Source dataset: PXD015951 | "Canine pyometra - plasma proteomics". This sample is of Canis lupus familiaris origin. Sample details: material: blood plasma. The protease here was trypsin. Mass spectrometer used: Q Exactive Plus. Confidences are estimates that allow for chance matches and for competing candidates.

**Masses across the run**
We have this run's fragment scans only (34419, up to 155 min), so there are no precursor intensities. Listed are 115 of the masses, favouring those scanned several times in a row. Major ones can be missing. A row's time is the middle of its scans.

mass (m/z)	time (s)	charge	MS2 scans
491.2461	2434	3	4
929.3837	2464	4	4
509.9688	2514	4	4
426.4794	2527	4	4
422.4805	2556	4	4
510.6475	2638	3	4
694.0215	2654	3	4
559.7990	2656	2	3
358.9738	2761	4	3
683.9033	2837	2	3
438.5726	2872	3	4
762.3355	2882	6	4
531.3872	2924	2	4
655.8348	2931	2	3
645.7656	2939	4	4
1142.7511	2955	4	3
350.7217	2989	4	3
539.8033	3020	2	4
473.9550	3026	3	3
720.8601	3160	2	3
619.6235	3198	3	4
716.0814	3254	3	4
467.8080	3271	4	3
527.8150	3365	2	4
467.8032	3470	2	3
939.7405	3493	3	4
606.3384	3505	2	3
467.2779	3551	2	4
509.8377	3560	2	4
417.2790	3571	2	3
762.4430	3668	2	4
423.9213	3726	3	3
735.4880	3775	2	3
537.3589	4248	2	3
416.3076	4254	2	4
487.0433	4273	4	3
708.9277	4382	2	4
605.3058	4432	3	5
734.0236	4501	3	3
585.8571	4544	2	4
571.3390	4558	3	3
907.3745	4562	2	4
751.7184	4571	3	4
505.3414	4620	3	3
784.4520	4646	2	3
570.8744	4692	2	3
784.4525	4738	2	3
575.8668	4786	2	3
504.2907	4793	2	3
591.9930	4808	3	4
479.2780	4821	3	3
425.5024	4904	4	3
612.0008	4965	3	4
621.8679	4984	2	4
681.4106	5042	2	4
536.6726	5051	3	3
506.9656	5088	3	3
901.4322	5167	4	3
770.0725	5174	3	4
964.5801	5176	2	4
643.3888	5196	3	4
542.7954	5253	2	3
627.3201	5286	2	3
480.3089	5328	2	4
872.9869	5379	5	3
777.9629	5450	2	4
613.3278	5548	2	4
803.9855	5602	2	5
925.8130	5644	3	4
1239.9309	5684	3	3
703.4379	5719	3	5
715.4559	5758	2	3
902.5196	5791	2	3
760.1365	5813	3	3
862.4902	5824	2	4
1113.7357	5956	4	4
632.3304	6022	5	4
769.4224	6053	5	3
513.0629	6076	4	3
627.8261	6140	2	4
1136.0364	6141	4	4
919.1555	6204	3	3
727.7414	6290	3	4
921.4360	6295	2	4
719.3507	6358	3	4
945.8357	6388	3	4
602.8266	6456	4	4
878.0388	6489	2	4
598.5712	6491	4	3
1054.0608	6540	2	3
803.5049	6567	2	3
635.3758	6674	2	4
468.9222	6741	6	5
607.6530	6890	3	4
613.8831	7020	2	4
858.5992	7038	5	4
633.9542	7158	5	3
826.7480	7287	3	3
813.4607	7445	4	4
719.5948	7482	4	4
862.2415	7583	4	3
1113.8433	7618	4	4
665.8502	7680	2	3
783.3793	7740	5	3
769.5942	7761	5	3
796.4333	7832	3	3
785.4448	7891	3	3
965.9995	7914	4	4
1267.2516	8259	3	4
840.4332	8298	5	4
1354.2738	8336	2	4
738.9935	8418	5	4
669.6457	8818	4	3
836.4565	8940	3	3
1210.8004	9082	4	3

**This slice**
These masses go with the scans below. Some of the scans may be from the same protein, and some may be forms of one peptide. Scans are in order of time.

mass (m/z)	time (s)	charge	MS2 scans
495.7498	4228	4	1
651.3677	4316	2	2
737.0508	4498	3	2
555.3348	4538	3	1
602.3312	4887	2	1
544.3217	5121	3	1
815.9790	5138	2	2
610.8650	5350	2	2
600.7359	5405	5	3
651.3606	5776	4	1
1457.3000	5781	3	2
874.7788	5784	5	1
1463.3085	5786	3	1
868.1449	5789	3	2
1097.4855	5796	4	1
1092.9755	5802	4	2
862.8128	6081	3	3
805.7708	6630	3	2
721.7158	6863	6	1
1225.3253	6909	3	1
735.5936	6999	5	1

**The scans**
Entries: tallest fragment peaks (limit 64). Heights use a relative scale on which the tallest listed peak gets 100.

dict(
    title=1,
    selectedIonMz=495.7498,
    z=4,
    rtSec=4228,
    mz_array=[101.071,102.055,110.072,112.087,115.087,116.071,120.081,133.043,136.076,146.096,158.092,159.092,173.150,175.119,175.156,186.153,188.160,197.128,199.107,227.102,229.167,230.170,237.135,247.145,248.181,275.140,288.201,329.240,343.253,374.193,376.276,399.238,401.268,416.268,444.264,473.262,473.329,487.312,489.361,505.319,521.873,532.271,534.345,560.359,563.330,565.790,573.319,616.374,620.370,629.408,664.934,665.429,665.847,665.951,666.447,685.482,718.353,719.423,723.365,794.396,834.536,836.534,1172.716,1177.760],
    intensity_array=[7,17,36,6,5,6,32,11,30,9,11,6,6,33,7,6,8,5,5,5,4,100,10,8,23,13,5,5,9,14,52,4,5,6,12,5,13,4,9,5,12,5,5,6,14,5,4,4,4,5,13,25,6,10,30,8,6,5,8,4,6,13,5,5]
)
Interpreted peaks: y1 175.119; y2 288.201; y4 563.330; y5 723.365; y6 794.396; b2 237.135; b3 374.193; b4 473.262; y1-NH3 158.092; y3-NH3 399.238; imm. Q 101.071; imm. E 102.055; imm. H 110.072; imm. R-NH3 112.087; imm. F 120.081; imm. C(cam) 133.043
Interpretation: VHHVLSPEGTEAC[+57.0215]FQLR
P(correct): 0.99
Protein: Alpha-1-B glycoprotein (A1BG, A0A8I3MIF9)

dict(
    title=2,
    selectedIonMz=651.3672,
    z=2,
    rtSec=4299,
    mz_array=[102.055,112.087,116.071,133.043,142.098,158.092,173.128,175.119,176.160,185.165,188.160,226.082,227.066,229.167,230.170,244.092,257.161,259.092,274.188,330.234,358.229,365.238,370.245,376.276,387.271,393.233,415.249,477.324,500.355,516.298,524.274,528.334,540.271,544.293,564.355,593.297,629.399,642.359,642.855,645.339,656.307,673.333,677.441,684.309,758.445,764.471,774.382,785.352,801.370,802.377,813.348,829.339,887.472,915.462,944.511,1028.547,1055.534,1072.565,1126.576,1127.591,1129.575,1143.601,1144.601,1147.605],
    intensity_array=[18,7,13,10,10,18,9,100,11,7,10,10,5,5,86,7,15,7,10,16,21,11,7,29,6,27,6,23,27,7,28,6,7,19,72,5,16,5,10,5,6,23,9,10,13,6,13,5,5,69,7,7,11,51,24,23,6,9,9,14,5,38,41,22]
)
Interpreted peaks: y1 175.119; y2 274.188; y3 387.271; y4 500.355; y5 629.399; y6 758.445; y8 944.511; b1 358.229; b2 415.249; b3 544.293; b4 673.333; b5 802.377; b6 915.462; b7 1028.547; y1-NH3 158.092; y2-NH3 257.161; y3-NH3 370.245; b4-NH3 656.307; b5-NH3 785.352; a1 330.234; a3 516.298; a4 645.339; a5 774.382; a6 887.472; prec-H2O^2 642.359; prec-NH3^2 642.855; int. EE 259.092; imm. E 102.055; imm. R-NH3 112.087; intact tag 230.170
Interpretation: [+229.1629]-QGEEELLVR
P(correct): 0.99
Protein: Alpha-1-B glycoprotein (A1BG, A0A8I3MIF9)

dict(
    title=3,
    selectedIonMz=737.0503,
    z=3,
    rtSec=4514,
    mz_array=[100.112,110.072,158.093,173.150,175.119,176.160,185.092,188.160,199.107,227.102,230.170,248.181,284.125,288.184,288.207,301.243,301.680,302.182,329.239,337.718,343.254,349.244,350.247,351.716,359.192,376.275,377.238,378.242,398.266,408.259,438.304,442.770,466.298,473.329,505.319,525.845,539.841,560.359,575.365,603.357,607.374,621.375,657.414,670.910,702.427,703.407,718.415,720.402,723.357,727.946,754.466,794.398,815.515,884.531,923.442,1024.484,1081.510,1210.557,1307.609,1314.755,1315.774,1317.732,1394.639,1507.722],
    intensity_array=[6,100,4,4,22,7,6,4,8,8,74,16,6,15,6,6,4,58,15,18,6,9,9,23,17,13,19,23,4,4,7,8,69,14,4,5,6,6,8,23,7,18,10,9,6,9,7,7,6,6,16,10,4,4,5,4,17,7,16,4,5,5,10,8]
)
Compared with scan 1, this peptide measures about 229.16 Da heavier. Recurring here: scan 1's y1, y5 and y6. Shifted by that mass: that scan's b2 to 466.298, b3 to 603.357, b4 to 702.427.
Interpreted peaks: y1 175.119; y5 723.357; y6 794.398; y7 923.442; y8 1024.484; y9 1081.510; y10 1210.557; y11 1307.609; y12 1394.639; y13 1507.722; b1 329.239; b2 466.298; b3 603.357; b3^2 302.182; b4 702.427; b4^2 351.716; b5 815.515; b5^2 408.259; y1-NH3 158.093; b6-H2O 884.531; b6-H2O^2 442.770; a1 301.243; a2 438.304; a3 575.365; int. SP 185.092; int. PE-CO 199.107; int. PE 227.102; int. PEG 284.125; imm. H 110.072; intact tag 230.170
Interpretation: [+229.1629]-VHHVLSPEGTEAC[+57.0215]FQLR
P(correct): 0.99
Protein: Alpha-1-B glycoprotein (A1BG, A0A8I3MIF9)

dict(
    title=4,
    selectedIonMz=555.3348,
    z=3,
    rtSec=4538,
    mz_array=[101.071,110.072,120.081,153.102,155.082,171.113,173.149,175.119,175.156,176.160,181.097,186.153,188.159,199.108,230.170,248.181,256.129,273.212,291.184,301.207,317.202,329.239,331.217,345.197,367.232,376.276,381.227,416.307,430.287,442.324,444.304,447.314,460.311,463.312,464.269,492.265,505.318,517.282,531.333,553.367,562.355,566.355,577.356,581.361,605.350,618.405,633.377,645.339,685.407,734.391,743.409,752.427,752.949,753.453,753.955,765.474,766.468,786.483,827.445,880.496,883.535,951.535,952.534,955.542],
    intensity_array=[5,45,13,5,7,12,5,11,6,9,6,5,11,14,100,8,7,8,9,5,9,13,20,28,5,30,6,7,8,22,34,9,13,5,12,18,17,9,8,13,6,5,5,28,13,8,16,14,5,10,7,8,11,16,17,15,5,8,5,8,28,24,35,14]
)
Interpreted peaks: y1 175.119; y7 786.483; y8 883.535; b1 331.217; b2 444.304; b3 581.361; b3^2 291.184; b5-H2O^2 381.227; a2 416.307; a3 553.367; int. TPG 256.129; imm. Q 101.071; imm. H 110.072; intact tag 230.170
Interpretation: [+229.1629]-TLHPTPGTLVQLR at M+2
P(correct): 0.90
Protein: Alpha-1-B glycoprotein (A1BG, A0A8I3MIF9)

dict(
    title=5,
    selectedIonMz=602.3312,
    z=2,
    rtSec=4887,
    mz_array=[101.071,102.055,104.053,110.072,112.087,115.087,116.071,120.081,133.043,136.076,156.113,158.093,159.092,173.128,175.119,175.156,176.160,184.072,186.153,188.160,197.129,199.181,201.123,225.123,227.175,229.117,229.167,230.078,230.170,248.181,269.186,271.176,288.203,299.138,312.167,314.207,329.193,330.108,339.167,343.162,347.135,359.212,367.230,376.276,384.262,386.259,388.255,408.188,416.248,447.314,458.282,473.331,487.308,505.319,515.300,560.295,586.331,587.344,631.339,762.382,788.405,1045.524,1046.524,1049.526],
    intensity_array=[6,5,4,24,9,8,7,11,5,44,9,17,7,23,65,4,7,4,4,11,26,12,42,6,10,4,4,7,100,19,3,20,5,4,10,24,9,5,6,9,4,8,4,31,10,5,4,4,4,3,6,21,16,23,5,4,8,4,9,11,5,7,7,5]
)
Interpreted peaks: y1 175.119; y3 329.193; y8 788.405; b1 416.248; b3 560.295; b4 631.339; b5 762.382; y1-NH3 158.093; y3-NH3 312.167; a1 388.255; imm. M 104.053; imm. R-NH3 112.087; imm. W 159.092; intact tag 230.170
Interpretation: [+229.1629]-WSGAMIPGR
P(correct): 0.99
Protein: Alpha-1-B glycoprotein (A1BG, A0A8I3MIF9)

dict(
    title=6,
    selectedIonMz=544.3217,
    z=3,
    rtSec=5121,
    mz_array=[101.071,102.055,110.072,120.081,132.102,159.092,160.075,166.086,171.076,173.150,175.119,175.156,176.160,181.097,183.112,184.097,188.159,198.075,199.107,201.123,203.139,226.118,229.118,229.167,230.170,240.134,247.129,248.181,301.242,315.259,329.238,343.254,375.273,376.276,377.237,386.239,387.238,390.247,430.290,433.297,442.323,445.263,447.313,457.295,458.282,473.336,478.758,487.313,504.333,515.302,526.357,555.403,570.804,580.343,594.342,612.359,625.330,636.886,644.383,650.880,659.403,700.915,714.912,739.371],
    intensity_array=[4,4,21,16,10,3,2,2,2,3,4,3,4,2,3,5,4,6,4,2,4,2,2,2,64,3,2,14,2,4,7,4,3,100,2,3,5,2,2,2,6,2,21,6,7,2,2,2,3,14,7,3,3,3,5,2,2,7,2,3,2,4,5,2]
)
Interpreted peaks: y1 132.102; y2 203.139; b1 343.254; b2 458.282; b3 515.302; b4 612.359; b9^2 594.342; b10^2 650.880; b11^2 714.912; a1 315.259; a2 430.290; a3 487.313; imm. Q 101.071; intact tag 230.170
Interpretation: [+229.1629]-IDGPPPRPQLQAL
P(correct): 0.90
Protein: Alpha-1-B glycoprotein (A1BG, A0A8I3MIF9)

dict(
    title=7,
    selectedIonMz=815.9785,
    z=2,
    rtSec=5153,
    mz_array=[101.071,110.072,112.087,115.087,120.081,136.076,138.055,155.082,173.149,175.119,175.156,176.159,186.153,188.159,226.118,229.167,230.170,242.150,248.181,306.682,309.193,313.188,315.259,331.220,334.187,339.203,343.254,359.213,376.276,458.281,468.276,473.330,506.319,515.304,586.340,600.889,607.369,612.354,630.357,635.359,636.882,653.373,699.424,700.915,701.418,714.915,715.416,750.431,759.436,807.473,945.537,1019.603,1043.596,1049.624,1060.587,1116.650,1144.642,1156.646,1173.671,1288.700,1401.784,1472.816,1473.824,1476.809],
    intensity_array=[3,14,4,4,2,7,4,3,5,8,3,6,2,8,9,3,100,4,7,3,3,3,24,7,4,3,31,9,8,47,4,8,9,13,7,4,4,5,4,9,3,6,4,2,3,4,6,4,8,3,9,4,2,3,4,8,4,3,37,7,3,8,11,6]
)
Same neutral mass as scan 6, in a different charge state. Recurring here: scan 6's b1, b2, b3, b4 and b11^2.
Interpreted peaks: y9 1019.603; y10 1116.650; y11 1173.671; y12 1288.700; b1 343.254; b2 458.281; b3 515.304; b4 612.354; b11^2 714.915; b12^2 750.431; y3-H2O 313.188; y11-NH3 1156.646; b7-NH3 945.537; a1 315.259; prec-NH3^2 807.473; int. PQL 339.203; imm. Q 101.071; imm. R-NH3 112.087; intact tag 230.170; b11^2 isotope 715.416
Interpretation: [+229.1629]-IDGPPPRPQLQAL
P(correct): 0.99
Protein: Alpha-1-B glycoprotein (A1BG, A0A8I3MIF9)

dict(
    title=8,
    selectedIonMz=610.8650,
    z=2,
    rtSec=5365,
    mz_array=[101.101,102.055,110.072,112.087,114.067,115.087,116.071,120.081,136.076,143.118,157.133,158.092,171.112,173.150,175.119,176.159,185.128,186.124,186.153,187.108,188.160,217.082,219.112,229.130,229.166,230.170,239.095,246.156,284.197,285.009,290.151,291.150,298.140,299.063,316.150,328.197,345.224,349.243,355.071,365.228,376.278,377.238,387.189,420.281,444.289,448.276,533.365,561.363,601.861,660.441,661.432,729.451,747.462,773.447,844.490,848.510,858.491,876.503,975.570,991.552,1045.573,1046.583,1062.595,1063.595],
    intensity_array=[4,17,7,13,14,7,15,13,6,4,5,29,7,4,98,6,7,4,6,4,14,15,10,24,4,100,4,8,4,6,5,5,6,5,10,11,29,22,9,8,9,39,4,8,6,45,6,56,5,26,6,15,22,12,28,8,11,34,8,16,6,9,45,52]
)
Interpreted peaks: y1 175.119; y2 246.156; y3 345.224; y7 773.447; y8 844.490; b1 377.238; b2 448.276; b3 561.363; b5 747.462; b6 876.503; b7 975.570; y1-NH3 158.092; y2-NH3 229.130; y3-NH3 328.197; b5-H2O 729.451; b6-H2O 858.491; a1 349.243; a2 420.281; a3 533.365; a6 848.510; prec-H2O^2 601.861; int. VA-CO 143.118; int. AL-CO 157.133; int. VA 171.112; int. AL 185.128; int. VS 187.108; int. SE 217.082; int. ALV 284.197; int. VSE-H2O 298.140; int. VSE 316.150; int. SEVA 387.189; imm. E 102.055; imm. R-NH3 112.087; imm. F 120.081; intact tag 230.170
Interpretation: [+229.1629]-FALVSEVAR
P(correct): 0.99
Protein: Alpha-1-B glycoprotein (A1BG, A0A8I3MIF9)

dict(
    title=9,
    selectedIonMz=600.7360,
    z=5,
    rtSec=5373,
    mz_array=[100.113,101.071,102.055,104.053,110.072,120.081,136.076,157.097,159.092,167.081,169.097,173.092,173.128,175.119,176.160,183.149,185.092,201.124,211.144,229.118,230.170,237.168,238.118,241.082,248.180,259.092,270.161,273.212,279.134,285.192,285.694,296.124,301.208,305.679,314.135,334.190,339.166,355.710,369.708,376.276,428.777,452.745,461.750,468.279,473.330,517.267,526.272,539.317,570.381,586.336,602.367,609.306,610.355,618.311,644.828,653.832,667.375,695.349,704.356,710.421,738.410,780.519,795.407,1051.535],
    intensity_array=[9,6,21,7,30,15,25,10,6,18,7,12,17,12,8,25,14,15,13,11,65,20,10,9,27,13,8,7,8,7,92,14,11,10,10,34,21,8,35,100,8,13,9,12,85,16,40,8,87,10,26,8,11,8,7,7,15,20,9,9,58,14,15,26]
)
Interpreted peaks: y1 376.276; y2 473.330; y2^2 237.168; y3 570.381; y3^2 285.694; y5 780.519; b2 468.279; b3 539.317; b3^2 270.161; b4 610.355; b4^2 305.679; b5 667.375; b5^2 334.190; b6 738.410; b6^2 369.708; b8^2 461.750; b9 1051.535; b9^2 526.272; b11^2 618.311; b12^2 653.832; b13^2 704.356; b8-H2O^2 452.745; b9-H2O^2 517.267; b11-H2O^2 609.306; b12-H2O^2 644.828; b13-H2O^2 695.349; b15-H2O^2 795.407; int. PS-CO 157.097; int. PS-H2O 167.081; int. AP 169.097; int. AT 173.092; int. TV-CO 173.128; int. PL-CO 183.149; int. PS 185.092; int. TV 201.124; int. PL 211.144; int. VE 229.118; int. EE-H2O 241.082; int. EE 259.092; int. PSE-H2O 296.124; int. PSE 314.135; imm. E 102.055; imm. H 110.072; intact tag 230.170
Interpretation: [+229.1629]-THAAGAPSEPSATVTVEELAAPLPPK[+229.1629]
P(correct): 0.99
Protein: Alpha-1-B glycoprotein (A1BG, A0A8I3MIF9)

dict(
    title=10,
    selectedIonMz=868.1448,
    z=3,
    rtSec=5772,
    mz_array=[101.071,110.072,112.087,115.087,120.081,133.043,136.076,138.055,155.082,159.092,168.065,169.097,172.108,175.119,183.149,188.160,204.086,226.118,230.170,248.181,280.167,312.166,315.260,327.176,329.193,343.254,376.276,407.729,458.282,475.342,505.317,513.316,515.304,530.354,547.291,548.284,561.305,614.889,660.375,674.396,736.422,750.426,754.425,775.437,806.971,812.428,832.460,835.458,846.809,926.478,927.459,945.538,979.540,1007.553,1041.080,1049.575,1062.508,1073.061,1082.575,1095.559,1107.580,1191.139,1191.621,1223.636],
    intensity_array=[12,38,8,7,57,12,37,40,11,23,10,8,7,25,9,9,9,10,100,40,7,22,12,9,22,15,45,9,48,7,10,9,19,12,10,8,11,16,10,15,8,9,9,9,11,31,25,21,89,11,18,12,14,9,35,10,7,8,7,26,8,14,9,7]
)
Relative to scan 6, this peptide measures about 971.47 Da heavier. The peaks in common include that scan's b1, b2 and b3.
Interpreted peaks: y1 175.119; y3 329.193; y20^2 1073.061; b1 343.254; b2 458.282; b3 515.304; b12^2 750.426; b13^2 806.971; b17^2 1007.553; y3-NH3 312.166; y9-CH4SO 926.478; y15-NH3^2 812.428; b7-NH3 945.538; a1 315.260; prec-CH4SO^3 846.809; imm. Q 101.071; imm. R-NH3 112.087; imm. W 159.092; intact tag 230.170
Interpretation: [+229.1629]-IDGPPPRPQLQALWSGAM[+15.9949]IPGR
P(correct): 0.90
Protein: Alpha-1-B glycoprotein (A1BG, A0A8I3MIF9)

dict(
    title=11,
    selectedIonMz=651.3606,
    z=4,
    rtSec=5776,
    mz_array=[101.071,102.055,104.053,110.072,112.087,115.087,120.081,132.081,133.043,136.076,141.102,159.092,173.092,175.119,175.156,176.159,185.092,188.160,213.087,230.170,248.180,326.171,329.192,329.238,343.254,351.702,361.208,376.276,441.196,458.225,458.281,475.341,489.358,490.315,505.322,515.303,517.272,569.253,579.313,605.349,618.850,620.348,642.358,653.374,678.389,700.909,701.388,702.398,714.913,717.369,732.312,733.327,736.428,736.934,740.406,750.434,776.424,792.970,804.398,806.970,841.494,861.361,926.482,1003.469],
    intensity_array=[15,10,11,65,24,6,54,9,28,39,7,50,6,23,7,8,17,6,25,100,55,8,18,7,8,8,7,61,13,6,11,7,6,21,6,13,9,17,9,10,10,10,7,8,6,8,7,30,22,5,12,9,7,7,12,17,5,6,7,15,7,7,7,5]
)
Same neutral mass as scan 10, in a different charge state and at about the same time. The peaks in common include that scan's b1, b2, b3, b12^2, b13^2, y1 and y3.
Interpreted peaks: y1 175.119; y3 329.192; y7 717.369; y8 804.398; b1 343.254; b2 458.281; b3 515.303; b11^2 714.913; b12^2 750.434; b13^2 806.970; y7-CH4SO 653.374; y8-CH4SO 740.406; y9-CH4SO 926.482; imm. Q 101.071; imm. M 104.053; imm. R-NH3 112.087; imm. W 159.092; intact tag 230.170
Interpretation: [+229.1629]-IDGPPPRPQLQALWSGAM[+15.9949]IPGR
P(correct): 0.90
Protein: Alpha-1-B glycoprotein (A1BG, A0A8I3MIF9)

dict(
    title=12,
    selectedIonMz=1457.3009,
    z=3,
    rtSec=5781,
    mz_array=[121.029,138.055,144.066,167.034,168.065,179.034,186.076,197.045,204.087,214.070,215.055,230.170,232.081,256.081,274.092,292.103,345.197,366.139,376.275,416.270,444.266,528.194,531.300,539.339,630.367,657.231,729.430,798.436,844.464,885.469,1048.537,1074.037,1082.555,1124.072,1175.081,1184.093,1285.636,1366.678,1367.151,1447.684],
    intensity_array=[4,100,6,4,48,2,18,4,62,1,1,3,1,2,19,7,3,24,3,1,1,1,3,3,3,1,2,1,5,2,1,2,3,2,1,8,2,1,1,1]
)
Interpreted peaks: y1 376.275; y2 539.339; y4 798.436; y5 885.469; y6 1048.537; b1 345.197; b2 444.266; b3 531.300; b4 630.367; b5 729.430; b6 844.464; b11 1366.678; a2 416.270; HexNAc fragment oxonium 138.055; HexNAc fragment oxonium 144.066; HexNAc-2H2O oxonium 168.065; HexNAc-H2O oxonium 186.076; HexNAc oxonium 204.087; NeuAc-H2O oxonium 274.092; NeuAc oxonium 292.103; HexHexNAc oxonium 366.139; Hex2HexNAc oxonium 528.194; HexHexNAcNeuAc oxonium 657.231; Y0^2 1082.555; Y1^2 1184.093; Y2^2 1285.636; Y4^2 1447.684; intact tag 230.170
Interpretation: [+229.1629]-DVSVVDSAN[+2204.7724]YSC[+57.0215]VYK[+229.1629] at M+1
P(correct): 0.90
Protein: Alpha-1-B glycoprotein (A1BG, A0A8I3MIF9)

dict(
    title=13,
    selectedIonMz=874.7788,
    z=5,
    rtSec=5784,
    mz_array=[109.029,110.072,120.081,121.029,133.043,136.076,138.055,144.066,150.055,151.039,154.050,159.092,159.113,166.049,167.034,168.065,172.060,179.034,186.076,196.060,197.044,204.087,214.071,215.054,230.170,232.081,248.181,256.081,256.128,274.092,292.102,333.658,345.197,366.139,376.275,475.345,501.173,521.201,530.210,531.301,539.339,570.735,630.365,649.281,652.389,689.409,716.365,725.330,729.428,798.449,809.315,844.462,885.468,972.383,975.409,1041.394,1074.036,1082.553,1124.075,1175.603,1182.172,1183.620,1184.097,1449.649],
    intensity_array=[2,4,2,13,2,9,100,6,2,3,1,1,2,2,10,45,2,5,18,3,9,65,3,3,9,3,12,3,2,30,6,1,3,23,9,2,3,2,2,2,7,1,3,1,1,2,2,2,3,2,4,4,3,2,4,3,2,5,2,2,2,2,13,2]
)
Interpreted peaks: y1 376.275; y2 539.339; y5 885.468; b1 345.197; b3 531.301; b4 630.365; b5 729.428; b6 844.462; HexNAc fragment oxonium 138.055; HexNAc fragment oxonium 144.066; HexNAc-2H2O oxonium 168.065; HexNAc-H2O oxonium 186.076; HexNAc oxonium 204.087; NeuAc-H2O oxonium 274.092; NeuAc oxonium 292.102; HexHexNAc oxonium 366.139; Y0^2 1082.553; Y1^2 1184.097; imm. C(cam) 133.043; imm. Y 136.076; intact tag 230.170
Interpretation: [+229.1629]-DVSVVDSAN[+2204.7724]YSC[+57.0215]VYK[+229.1629] at M+1
P(correct): 0.90
Protein: Alpha-1-B glycoprotein (A1BG, A0A8I3MIF9)

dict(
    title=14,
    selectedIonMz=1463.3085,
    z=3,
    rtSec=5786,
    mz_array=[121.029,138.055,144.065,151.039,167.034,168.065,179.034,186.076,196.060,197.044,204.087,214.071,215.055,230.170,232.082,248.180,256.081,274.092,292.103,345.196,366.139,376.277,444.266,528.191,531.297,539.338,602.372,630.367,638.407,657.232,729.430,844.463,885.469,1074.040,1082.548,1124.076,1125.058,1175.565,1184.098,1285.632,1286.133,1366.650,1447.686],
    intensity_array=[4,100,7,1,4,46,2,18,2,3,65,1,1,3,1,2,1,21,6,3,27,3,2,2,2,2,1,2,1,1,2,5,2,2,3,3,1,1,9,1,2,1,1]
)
Interpreted peaks: y1 376.277; y2 539.338; y3 638.407; y5 885.469; b1 345.196; b2 444.266; b3 531.297; b4 630.367; b5 729.430; b6 844.463; b11 1366.650; a4 602.372; HexNAc fragment oxonium 138.055; HexNAc fragment oxonium 144.065; HexNAc-2H2O oxonium 168.065; HexNAc-H2O oxonium 186.076; HexNAc oxonium 204.087; HexHexNAc oxonium 366.139; Hex2HexNAc oxonium 528.191; Y0^2 1082.548; Y1^2 1184.098; Y2^2 1285.632; Y4^2 1447.686; intact tag 230.170; Y2^2 isotope 1286.133
Interpretation: [+229.1629]-DVSVVDSANYSC[+57.0215]VYK[+229.1629] plus an N-glycan near 2223 Da; its composition is open, taking the precursor as the M+1 isotope peak
P(correct): 0.90
Protein: Alpha-1-B glycoprotein (A1BG, A0A8I3MIF9)

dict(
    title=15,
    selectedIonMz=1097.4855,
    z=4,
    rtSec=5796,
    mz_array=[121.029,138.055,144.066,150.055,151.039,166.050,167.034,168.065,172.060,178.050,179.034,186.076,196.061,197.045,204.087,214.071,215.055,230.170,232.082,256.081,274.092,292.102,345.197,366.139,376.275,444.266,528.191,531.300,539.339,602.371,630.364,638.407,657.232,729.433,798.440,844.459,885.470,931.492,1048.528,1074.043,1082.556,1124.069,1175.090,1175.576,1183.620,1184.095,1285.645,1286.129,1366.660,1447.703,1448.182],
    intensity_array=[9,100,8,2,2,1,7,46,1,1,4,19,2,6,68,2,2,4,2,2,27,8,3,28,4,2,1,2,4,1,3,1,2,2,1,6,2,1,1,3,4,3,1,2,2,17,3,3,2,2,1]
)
Interpreted peaks: y1 376.275; y2 539.339; y3 638.407; y4 798.440; y5 885.470; y6 1048.528; b1 345.197; b2 444.266; b3 531.300; b4 630.364; b5 729.433; b6 844.459; b7 931.492; b11 1366.660; a4 602.371; HexNAc fragment oxonium 138.055; HexNAc fragment oxonium 144.066; HexNAc-2H2O oxonium 168.065; HexNAc-H2O oxonium 186.076; HexNAc oxonium 204.087; HexHexNAc oxonium 366.139; Hex2HexNAc oxonium 528.191; Y0^2 1082.556; Y1^2 1184.095; intact tag 230.170
Interpretation: [+229.1629]-DVSVVDSANYSC[+57.0215]VYK[+229.1629] plus an N-glycan near 2223 Da; its composition is open
P(correct): 0.90
Protein: Alpha-1-B glycoprotein (A1BG, A0A8I3MIF9)

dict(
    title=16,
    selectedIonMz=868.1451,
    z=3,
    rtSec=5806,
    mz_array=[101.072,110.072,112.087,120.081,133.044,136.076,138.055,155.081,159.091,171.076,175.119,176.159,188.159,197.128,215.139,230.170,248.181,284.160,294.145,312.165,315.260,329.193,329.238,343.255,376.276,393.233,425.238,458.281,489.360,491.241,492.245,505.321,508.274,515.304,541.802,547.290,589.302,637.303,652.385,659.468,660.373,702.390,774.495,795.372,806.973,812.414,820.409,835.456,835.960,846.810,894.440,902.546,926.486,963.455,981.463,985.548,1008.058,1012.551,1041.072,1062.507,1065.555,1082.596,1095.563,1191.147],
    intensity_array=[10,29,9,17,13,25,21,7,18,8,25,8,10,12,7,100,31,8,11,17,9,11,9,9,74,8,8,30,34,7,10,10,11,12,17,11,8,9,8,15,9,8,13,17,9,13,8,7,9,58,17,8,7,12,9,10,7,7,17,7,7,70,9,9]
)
The same neutral mass as scan 11, in a different charge state. Recurring here: that scan's b1, b2, b3, b13^2, y1 and y3.
Interpreted peaks: y1 175.119; y3 329.193; b1 343.255; b2 458.281; b3 515.304; b13^2 806.973; y3-NH3 312.165; y9-CH4SO 926.486; y15-NH3^2 812.414; a1 315.260; prec-CH4SO^3 846.810; imm. Q 101.072; imm. R-NH3 112.087; imm. W 159.091; intact tag 230.170
Interpretation: [+229.1629]-IDGPPPRPQLQALWSGAM[+15.9949]IPGR
P(correct): 0.60
Protein: Alpha-1-B glycoprotein (A1BG, A0A8I3MIF9), if the peptide is right

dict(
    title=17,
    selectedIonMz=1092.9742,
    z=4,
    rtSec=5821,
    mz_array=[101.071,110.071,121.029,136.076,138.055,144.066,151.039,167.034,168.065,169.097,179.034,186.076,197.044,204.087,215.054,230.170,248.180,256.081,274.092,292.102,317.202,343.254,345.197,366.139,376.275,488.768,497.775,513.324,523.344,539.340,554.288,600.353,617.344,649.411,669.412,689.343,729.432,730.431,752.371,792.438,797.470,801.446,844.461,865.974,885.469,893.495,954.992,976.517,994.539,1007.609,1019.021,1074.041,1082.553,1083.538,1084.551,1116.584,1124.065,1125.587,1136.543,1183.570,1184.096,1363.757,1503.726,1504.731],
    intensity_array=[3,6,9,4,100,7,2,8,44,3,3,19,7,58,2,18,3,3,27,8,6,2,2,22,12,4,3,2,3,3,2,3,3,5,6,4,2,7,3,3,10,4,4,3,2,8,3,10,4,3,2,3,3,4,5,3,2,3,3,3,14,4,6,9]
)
Interpreted peaks: y1 376.275; y2 539.340; y5 885.469; b1 345.197; b5 729.432; b6 844.461; b9 1116.584; a1 317.202; HexNAc fragment oxonium 138.055; HexNAc fragment oxonium 144.066; HexNAc-2H2O oxonium 168.065; HexNAc-H2O oxonium 186.076; HexNAc oxonium 204.087; NeuAc-H2O oxonium 274.092; NeuAc oxonium 292.102; HexHexNAc oxonium 366.139; Y0^2 1082.553; Y1^2 1184.096; imm. Y 136.076; intact tag 230.170
Interpretation: [+229.1629]-DVSVVDSAN[+2204.7724]YSC[+57.0215]VYK[+229.1629]
P(correct): 0.90
Protein: Alpha-1-B glycoprotein (A1BG, A0A8I3MIF9)

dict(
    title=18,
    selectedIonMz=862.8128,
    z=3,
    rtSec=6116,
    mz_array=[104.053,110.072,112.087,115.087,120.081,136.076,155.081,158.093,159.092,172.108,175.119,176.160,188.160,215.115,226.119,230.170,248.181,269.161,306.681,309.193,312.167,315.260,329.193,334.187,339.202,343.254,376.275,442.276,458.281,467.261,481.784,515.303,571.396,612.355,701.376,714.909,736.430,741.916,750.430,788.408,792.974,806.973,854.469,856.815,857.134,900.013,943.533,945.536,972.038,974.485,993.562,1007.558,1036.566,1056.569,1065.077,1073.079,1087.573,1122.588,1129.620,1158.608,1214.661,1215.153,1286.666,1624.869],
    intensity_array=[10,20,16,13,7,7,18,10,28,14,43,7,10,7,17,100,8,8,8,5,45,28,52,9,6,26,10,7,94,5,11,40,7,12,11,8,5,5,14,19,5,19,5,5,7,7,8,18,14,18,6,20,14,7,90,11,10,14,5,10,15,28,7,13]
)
Relative to scan 10, this peptide measures about 16.00 Da lighter. The peaks in common include scan 10's b1, b2, b3, b12^2, b13^2, b17^2, y1 and y3. Moved by the same mass, divided by the ion's charge: that scan's y20^2 to 1065.077.
Interpreted peaks: y1 175.119; y3 329.193; y4 442.276; y7 701.376; y8 788.408; y9 974.485; y10 1087.573; y11 1158.608; y12 1286.666; y15 1624.869; y19^2 1036.566; y20^2 1065.077; y21^2 1122.588; b1 343.254; b2 458.281; b3 515.303; b4 612.355; b7^2 481.784; b11^2 714.909; b12^2 750.430; b13^2 806.973; b14^2 900.013; b15^2 943.533; b16^2 972.038; b17^2 1007.558; b18^2 1073.079; b19^2 1129.620; y1-NH3 158.093; y2-NH3 215.115; y3-NH3 312.167; y20-NH3^2 1056.569; b7-NH3 945.536; b12-NH3^2 741.916; a1 315.260; prec-NH3^3 857.134; int. GP 155.081; int. PQ 226.119; int. PQL 339.202; int. PQLQ 467.261; imm. M 104.053; imm. R-NH3 112.087; imm. W 159.092; intact tag 230.170
Interpretation: [+229.1629]-IDGPPPRPQLQALWSGAMIPGR
P(correct): 0.99
Protein: Alpha-1-B glycoprotein (A1BG, A0A8I3MIF9)

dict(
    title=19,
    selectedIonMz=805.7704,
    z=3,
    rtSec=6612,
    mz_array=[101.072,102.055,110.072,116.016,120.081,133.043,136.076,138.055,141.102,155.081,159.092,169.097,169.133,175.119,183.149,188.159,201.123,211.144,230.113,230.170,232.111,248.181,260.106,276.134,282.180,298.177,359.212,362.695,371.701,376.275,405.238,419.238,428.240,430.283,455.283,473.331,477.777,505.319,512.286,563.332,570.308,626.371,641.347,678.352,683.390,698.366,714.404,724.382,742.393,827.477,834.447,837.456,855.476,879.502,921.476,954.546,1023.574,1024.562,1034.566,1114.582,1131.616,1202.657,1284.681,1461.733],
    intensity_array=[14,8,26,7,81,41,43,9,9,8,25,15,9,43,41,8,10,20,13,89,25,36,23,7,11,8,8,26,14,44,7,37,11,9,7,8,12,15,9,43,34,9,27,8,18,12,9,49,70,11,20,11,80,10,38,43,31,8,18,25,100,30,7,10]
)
Interpreted peaks: y1 175.119; y4 563.332; y5 678.352; y7 834.447; y8 921.476; y9 1034.566; y10 1131.616; y11 1202.657; y15^2 837.456; b3 455.283; b4 570.308; b5 641.347; b6 742.393; b7 855.476; b8 954.546; b9 1114.582; b11 1284.681; b6-H2O 724.382; a7 827.477; int. AP-CO 141.102; int. AP 169.097; int. PL-CO 183.149; int. LS 201.123; int. PL 211.144; int. VC[+57.0215]-CO 232.111; int. VC[+57.0215] 260.106; int. FQ 276.134; int. APL 282.180; int. PLS 298.177; imm. Q 101.072; imm. F 120.081; imm. C(cam) 133.043; intact tag 230.170
Interpretation: [+229.1629]-PGADATLVC[+57.0215]VAPLSGVDFQLR
P(correct): 0.99
Protein: Alpha-1-B glycoprotein (A1BG, A0A8I3MIF9)

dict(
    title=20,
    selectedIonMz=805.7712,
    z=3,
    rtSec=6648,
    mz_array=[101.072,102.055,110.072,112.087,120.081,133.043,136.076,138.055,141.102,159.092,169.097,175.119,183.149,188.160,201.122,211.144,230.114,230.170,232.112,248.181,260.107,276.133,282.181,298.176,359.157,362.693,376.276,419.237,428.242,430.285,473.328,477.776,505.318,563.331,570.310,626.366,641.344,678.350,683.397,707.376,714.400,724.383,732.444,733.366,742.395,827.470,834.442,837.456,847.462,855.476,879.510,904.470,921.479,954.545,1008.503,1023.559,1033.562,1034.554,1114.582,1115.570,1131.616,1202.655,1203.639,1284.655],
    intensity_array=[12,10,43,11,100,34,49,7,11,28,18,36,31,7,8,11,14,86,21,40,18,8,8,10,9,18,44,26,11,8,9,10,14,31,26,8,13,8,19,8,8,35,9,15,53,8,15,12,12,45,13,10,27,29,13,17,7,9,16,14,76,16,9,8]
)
Same precursor as scan 19. Recurring here: that scan's y4, y5, y7, y8, y9, y10, y11 and y15^2.
Interpreted peaks: y1 175.119; y4 563.331; y5 678.350; y7 834.442; y8 921.479; y9 1034.554; y10 1131.616; y11 1202.655; y15^2 837.456; b4 570.310; b5 641.344; b6 742.395; b7 855.476; b8 954.545; b9 1114.582; b6-H2O 724.383; a6 714.400; int. AP-CO 141.102; int. AP 169.097; int. PL-CO 183.149; int. LS 201.122; int. PL 211.144; int. VC[+57.0215]-CO 232.112; int. VC[+57.0215] 260.107; int. FQ 276.133; int. APL 282.181; int. PLS 298.176; int. ADAT 359.157; imm. Q 101.072; imm. R-NH3 112.087; imm. F 120.081; imm. C(cam) 133.043; intact tag 230.170
Interpretation: [+229.1629]-PGADATLVC[+57.0215]VAPLSGVDFQLR
P(correct): 0.99
Protein: Alpha-1-B glycoprotein (A1BG, A0A8I3MIF9)

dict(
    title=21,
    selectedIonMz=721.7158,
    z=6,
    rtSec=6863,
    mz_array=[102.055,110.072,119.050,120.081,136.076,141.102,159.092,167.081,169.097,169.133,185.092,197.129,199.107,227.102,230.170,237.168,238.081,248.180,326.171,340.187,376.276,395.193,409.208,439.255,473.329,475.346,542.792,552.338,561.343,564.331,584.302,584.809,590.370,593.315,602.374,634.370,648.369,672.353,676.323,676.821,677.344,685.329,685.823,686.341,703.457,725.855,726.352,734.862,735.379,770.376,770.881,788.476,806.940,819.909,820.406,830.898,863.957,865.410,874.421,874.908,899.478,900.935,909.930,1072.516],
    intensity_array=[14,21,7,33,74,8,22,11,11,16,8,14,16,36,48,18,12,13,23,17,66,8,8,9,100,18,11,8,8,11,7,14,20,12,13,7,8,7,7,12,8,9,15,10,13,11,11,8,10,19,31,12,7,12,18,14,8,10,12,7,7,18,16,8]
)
Interpreted peaks: y1 376.276; y2 473.329; y2^2 237.168; y3 602.374; y5 788.476; y8^2 564.331; y10^2 648.369; b3 634.370; b7^2 542.792; b8^2 593.315; b12^2 830.898; b13^2 874.421; b14^2 909.930; b17^2 1072.516; b8-H2O^2 584.302; b8-NH3^2 584.809; b9-H2O^2 677.344; b13-H2O^2 865.410; b14-H2O^2 900.935; int. AP-CO 141.102; int. AP 169.097; int. PV-CO 169.133; int. PV 197.129; int. PE-CO 199.107; int. PE 227.102; int. PVE 326.171; int. PEL 340.187; int. PAPE 395.193; int. PVEL 439.255; int. PVELL 552.338; imm. E 102.055; imm. H 110.072; imm. Y 136.076; imm. W 159.092; intact tag 230.170
Interpretation: [+229.1629]-YQLHGQQTWSSDSAPVELLLSDETLPAPELSVEPK[+229.1629] at M+2
P(correct): 0.90
Protein: Alpha-1-B glycoprotein (A1BG, A0A8I3MIF9)

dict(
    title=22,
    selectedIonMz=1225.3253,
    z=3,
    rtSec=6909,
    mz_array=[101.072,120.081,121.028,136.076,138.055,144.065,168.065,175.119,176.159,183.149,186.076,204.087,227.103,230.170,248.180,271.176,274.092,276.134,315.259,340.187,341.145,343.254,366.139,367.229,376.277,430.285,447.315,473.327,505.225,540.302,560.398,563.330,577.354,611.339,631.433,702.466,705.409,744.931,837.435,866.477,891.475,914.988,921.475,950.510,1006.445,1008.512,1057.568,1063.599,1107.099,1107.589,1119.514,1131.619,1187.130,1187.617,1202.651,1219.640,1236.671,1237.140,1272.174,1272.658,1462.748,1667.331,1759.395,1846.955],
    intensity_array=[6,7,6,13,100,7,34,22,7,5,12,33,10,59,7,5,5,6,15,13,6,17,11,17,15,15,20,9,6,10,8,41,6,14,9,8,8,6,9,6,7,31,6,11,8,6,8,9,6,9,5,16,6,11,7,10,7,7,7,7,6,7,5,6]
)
Against scan 20, this peptide measures about 1258.66 Da heavier. The peaks in common include that scan's y1, y4, y8, y10 and y11.
Interpreted peaks: y1 175.119; y4 563.330; y8 921.475; y10 1131.619; y11 1202.651; b1 343.254; b2 430.285; b3 577.354; b4 705.409; b6 891.475; b10 1219.640; b12^2 744.931; b16^2 914.988; b17^2 950.510; b19^2 1057.568; b20^2 1107.099; b21^2 1187.130; b22^2 1236.671; b23^2 1272.174; y2-NH3 271.176; a1 315.259; int. PGAD 341.145; imm. Q 101.072; imm. F 120.081; intact tag 230.170
Interpretation: [+229.1629]-LSFQGESAGLLRPGADATLVC[+57.0215]VAPLSGVDFQLR
P(correct): 0.99
Protein: Alpha-1-B glycoprotein (A1BG, A0A8I3MIF9)

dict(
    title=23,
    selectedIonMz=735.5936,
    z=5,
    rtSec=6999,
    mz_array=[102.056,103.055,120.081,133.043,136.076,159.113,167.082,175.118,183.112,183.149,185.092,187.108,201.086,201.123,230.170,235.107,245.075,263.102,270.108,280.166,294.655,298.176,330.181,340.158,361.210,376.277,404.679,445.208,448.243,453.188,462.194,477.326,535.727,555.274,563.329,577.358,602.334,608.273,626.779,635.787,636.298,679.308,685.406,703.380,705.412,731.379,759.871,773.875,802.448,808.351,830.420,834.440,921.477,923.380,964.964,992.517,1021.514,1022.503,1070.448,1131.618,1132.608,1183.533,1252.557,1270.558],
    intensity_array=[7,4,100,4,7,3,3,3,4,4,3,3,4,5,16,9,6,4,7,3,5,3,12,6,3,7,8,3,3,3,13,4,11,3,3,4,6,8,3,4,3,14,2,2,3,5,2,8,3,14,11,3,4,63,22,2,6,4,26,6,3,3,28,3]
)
The same neutral mass as scan 22, in a different charge state. Shared peaks include scan 22's b3, b4, y1, y4, y8 and y10.
Interpreted peaks: y1 175.118; y4 563.329; y7 834.440; y8 921.477; y10 1131.618; y13^2 731.379; b3 577.358; b4 705.412; b18-NH3^2 992.517; int. PLS-H2O 280.166; int. PLS 298.176; int. FQGE 462.194; imm. E 102.056; imm. F 120.081; imm. C(cam) 133.043; intact tag 230.170
Interpretation: [+229.1629]-LSFQGESAGLLRPGADATLVC[+57.0215]VAPLSGVDFQLR
P(correct): 0.90
Protein: Alpha-1-B glycoprotein (A1BG, A0A8I3MIF9)

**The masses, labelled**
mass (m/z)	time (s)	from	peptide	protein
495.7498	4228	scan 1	VHHVLSPEGTEAC[+57.0215]FQLR	A1BG
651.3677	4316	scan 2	[+229.1629]-QGEEELLVR	A1BG
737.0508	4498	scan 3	[+229.1629]-VHHVLSPEGTEAC[+57.0215]FQLR	A1BG
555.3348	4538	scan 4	[+229.1629]-TLHPTPGTLVQLR at M+2	A1BG
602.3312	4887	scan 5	[+229.1629]-WSGAMIPGR	A1BG
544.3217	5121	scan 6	[+229.1629]-IDGPPPRPQLQAL	A1BG
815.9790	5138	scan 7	[+229.1629]-IDGPPPRPQLQAL	A1BG
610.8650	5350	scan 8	[+229.1629]-FALVSEVAR	A1BG
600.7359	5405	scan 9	[+229.1629]-THAAGAPSEPSATVTVEELAAPLPPK[+229.1629]	A1BG
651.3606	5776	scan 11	[+229.1629]-IDGPPPRPQLQALWSGAM[+15.9949]IPGR	A1BG
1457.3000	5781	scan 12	[+229.1629]-DVSVVDSAN[+2204.7724]YSC[+57.0215]VYK[+229.1629] at M+1	A1BG
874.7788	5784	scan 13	[+229.1629]-DVSVVDSAN[+2204.7724]YSC[+57.0215]VYK[+229.1629] at M+1	A1BG
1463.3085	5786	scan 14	[+229.1629]-DVSVVDSANYSC[+57.0215]VYK[+229.1629], glycosylated (about 2223 Da of glycan, composition uncertain), taking the precursor as the M+1 isotope peak	A1BG
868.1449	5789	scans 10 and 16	[+229.1629]-IDGPPPRPQLQALWSGAM[+15.9949]IPGR	A1BG
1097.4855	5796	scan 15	[+229.1629]-DVSVVDSANYSC[+57.0215]VYK[+229.1629] carrying about 2223 Da of N-glycan of unsettled composition	A1BG
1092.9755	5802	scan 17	[+229.1629]-DVSVVDSAN[+2204.7724]YSC[+57.0215]VYK[+229.1629]	A1BG
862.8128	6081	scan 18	[+229.1629]-IDGPPPRPQLQALWSGAMIPGR	A1BG
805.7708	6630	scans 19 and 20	[+229.1629]-PGADATLVC[+57.0215]VAPLSGVDFQLR	A1BG
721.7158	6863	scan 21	[+229.1629]-YQLHGQQTWSSDSAPVELLLSDETLPAPELSVEPK[+229.1629] at M+2	A1BG
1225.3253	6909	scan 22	[+229.1629]-LSFQGESAGLLRPGADATLVC[+57.0215]VAPLSGVDFQLR	A1BG
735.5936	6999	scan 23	[+229.1629]-LSFQGESAGLLRPGADATLVC[+57.0215]VAPLSGVDFQLR	A1BG

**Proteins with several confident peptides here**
- Scans 1, 2, 3, 4, 5, 6, 7, 8, 9, 10, 11, 12, 13, 14, 15, 17, 18, 19, 20, 21, 22 and 23: 12 peptides of Alpha-1-B glycoprotein (A1BG, A0A8I3MIF9). These scans cover residues 280-347, 375-422, 432-440, 444-475 and 494-515 of its 597 residues. Scan 16 may belong here too.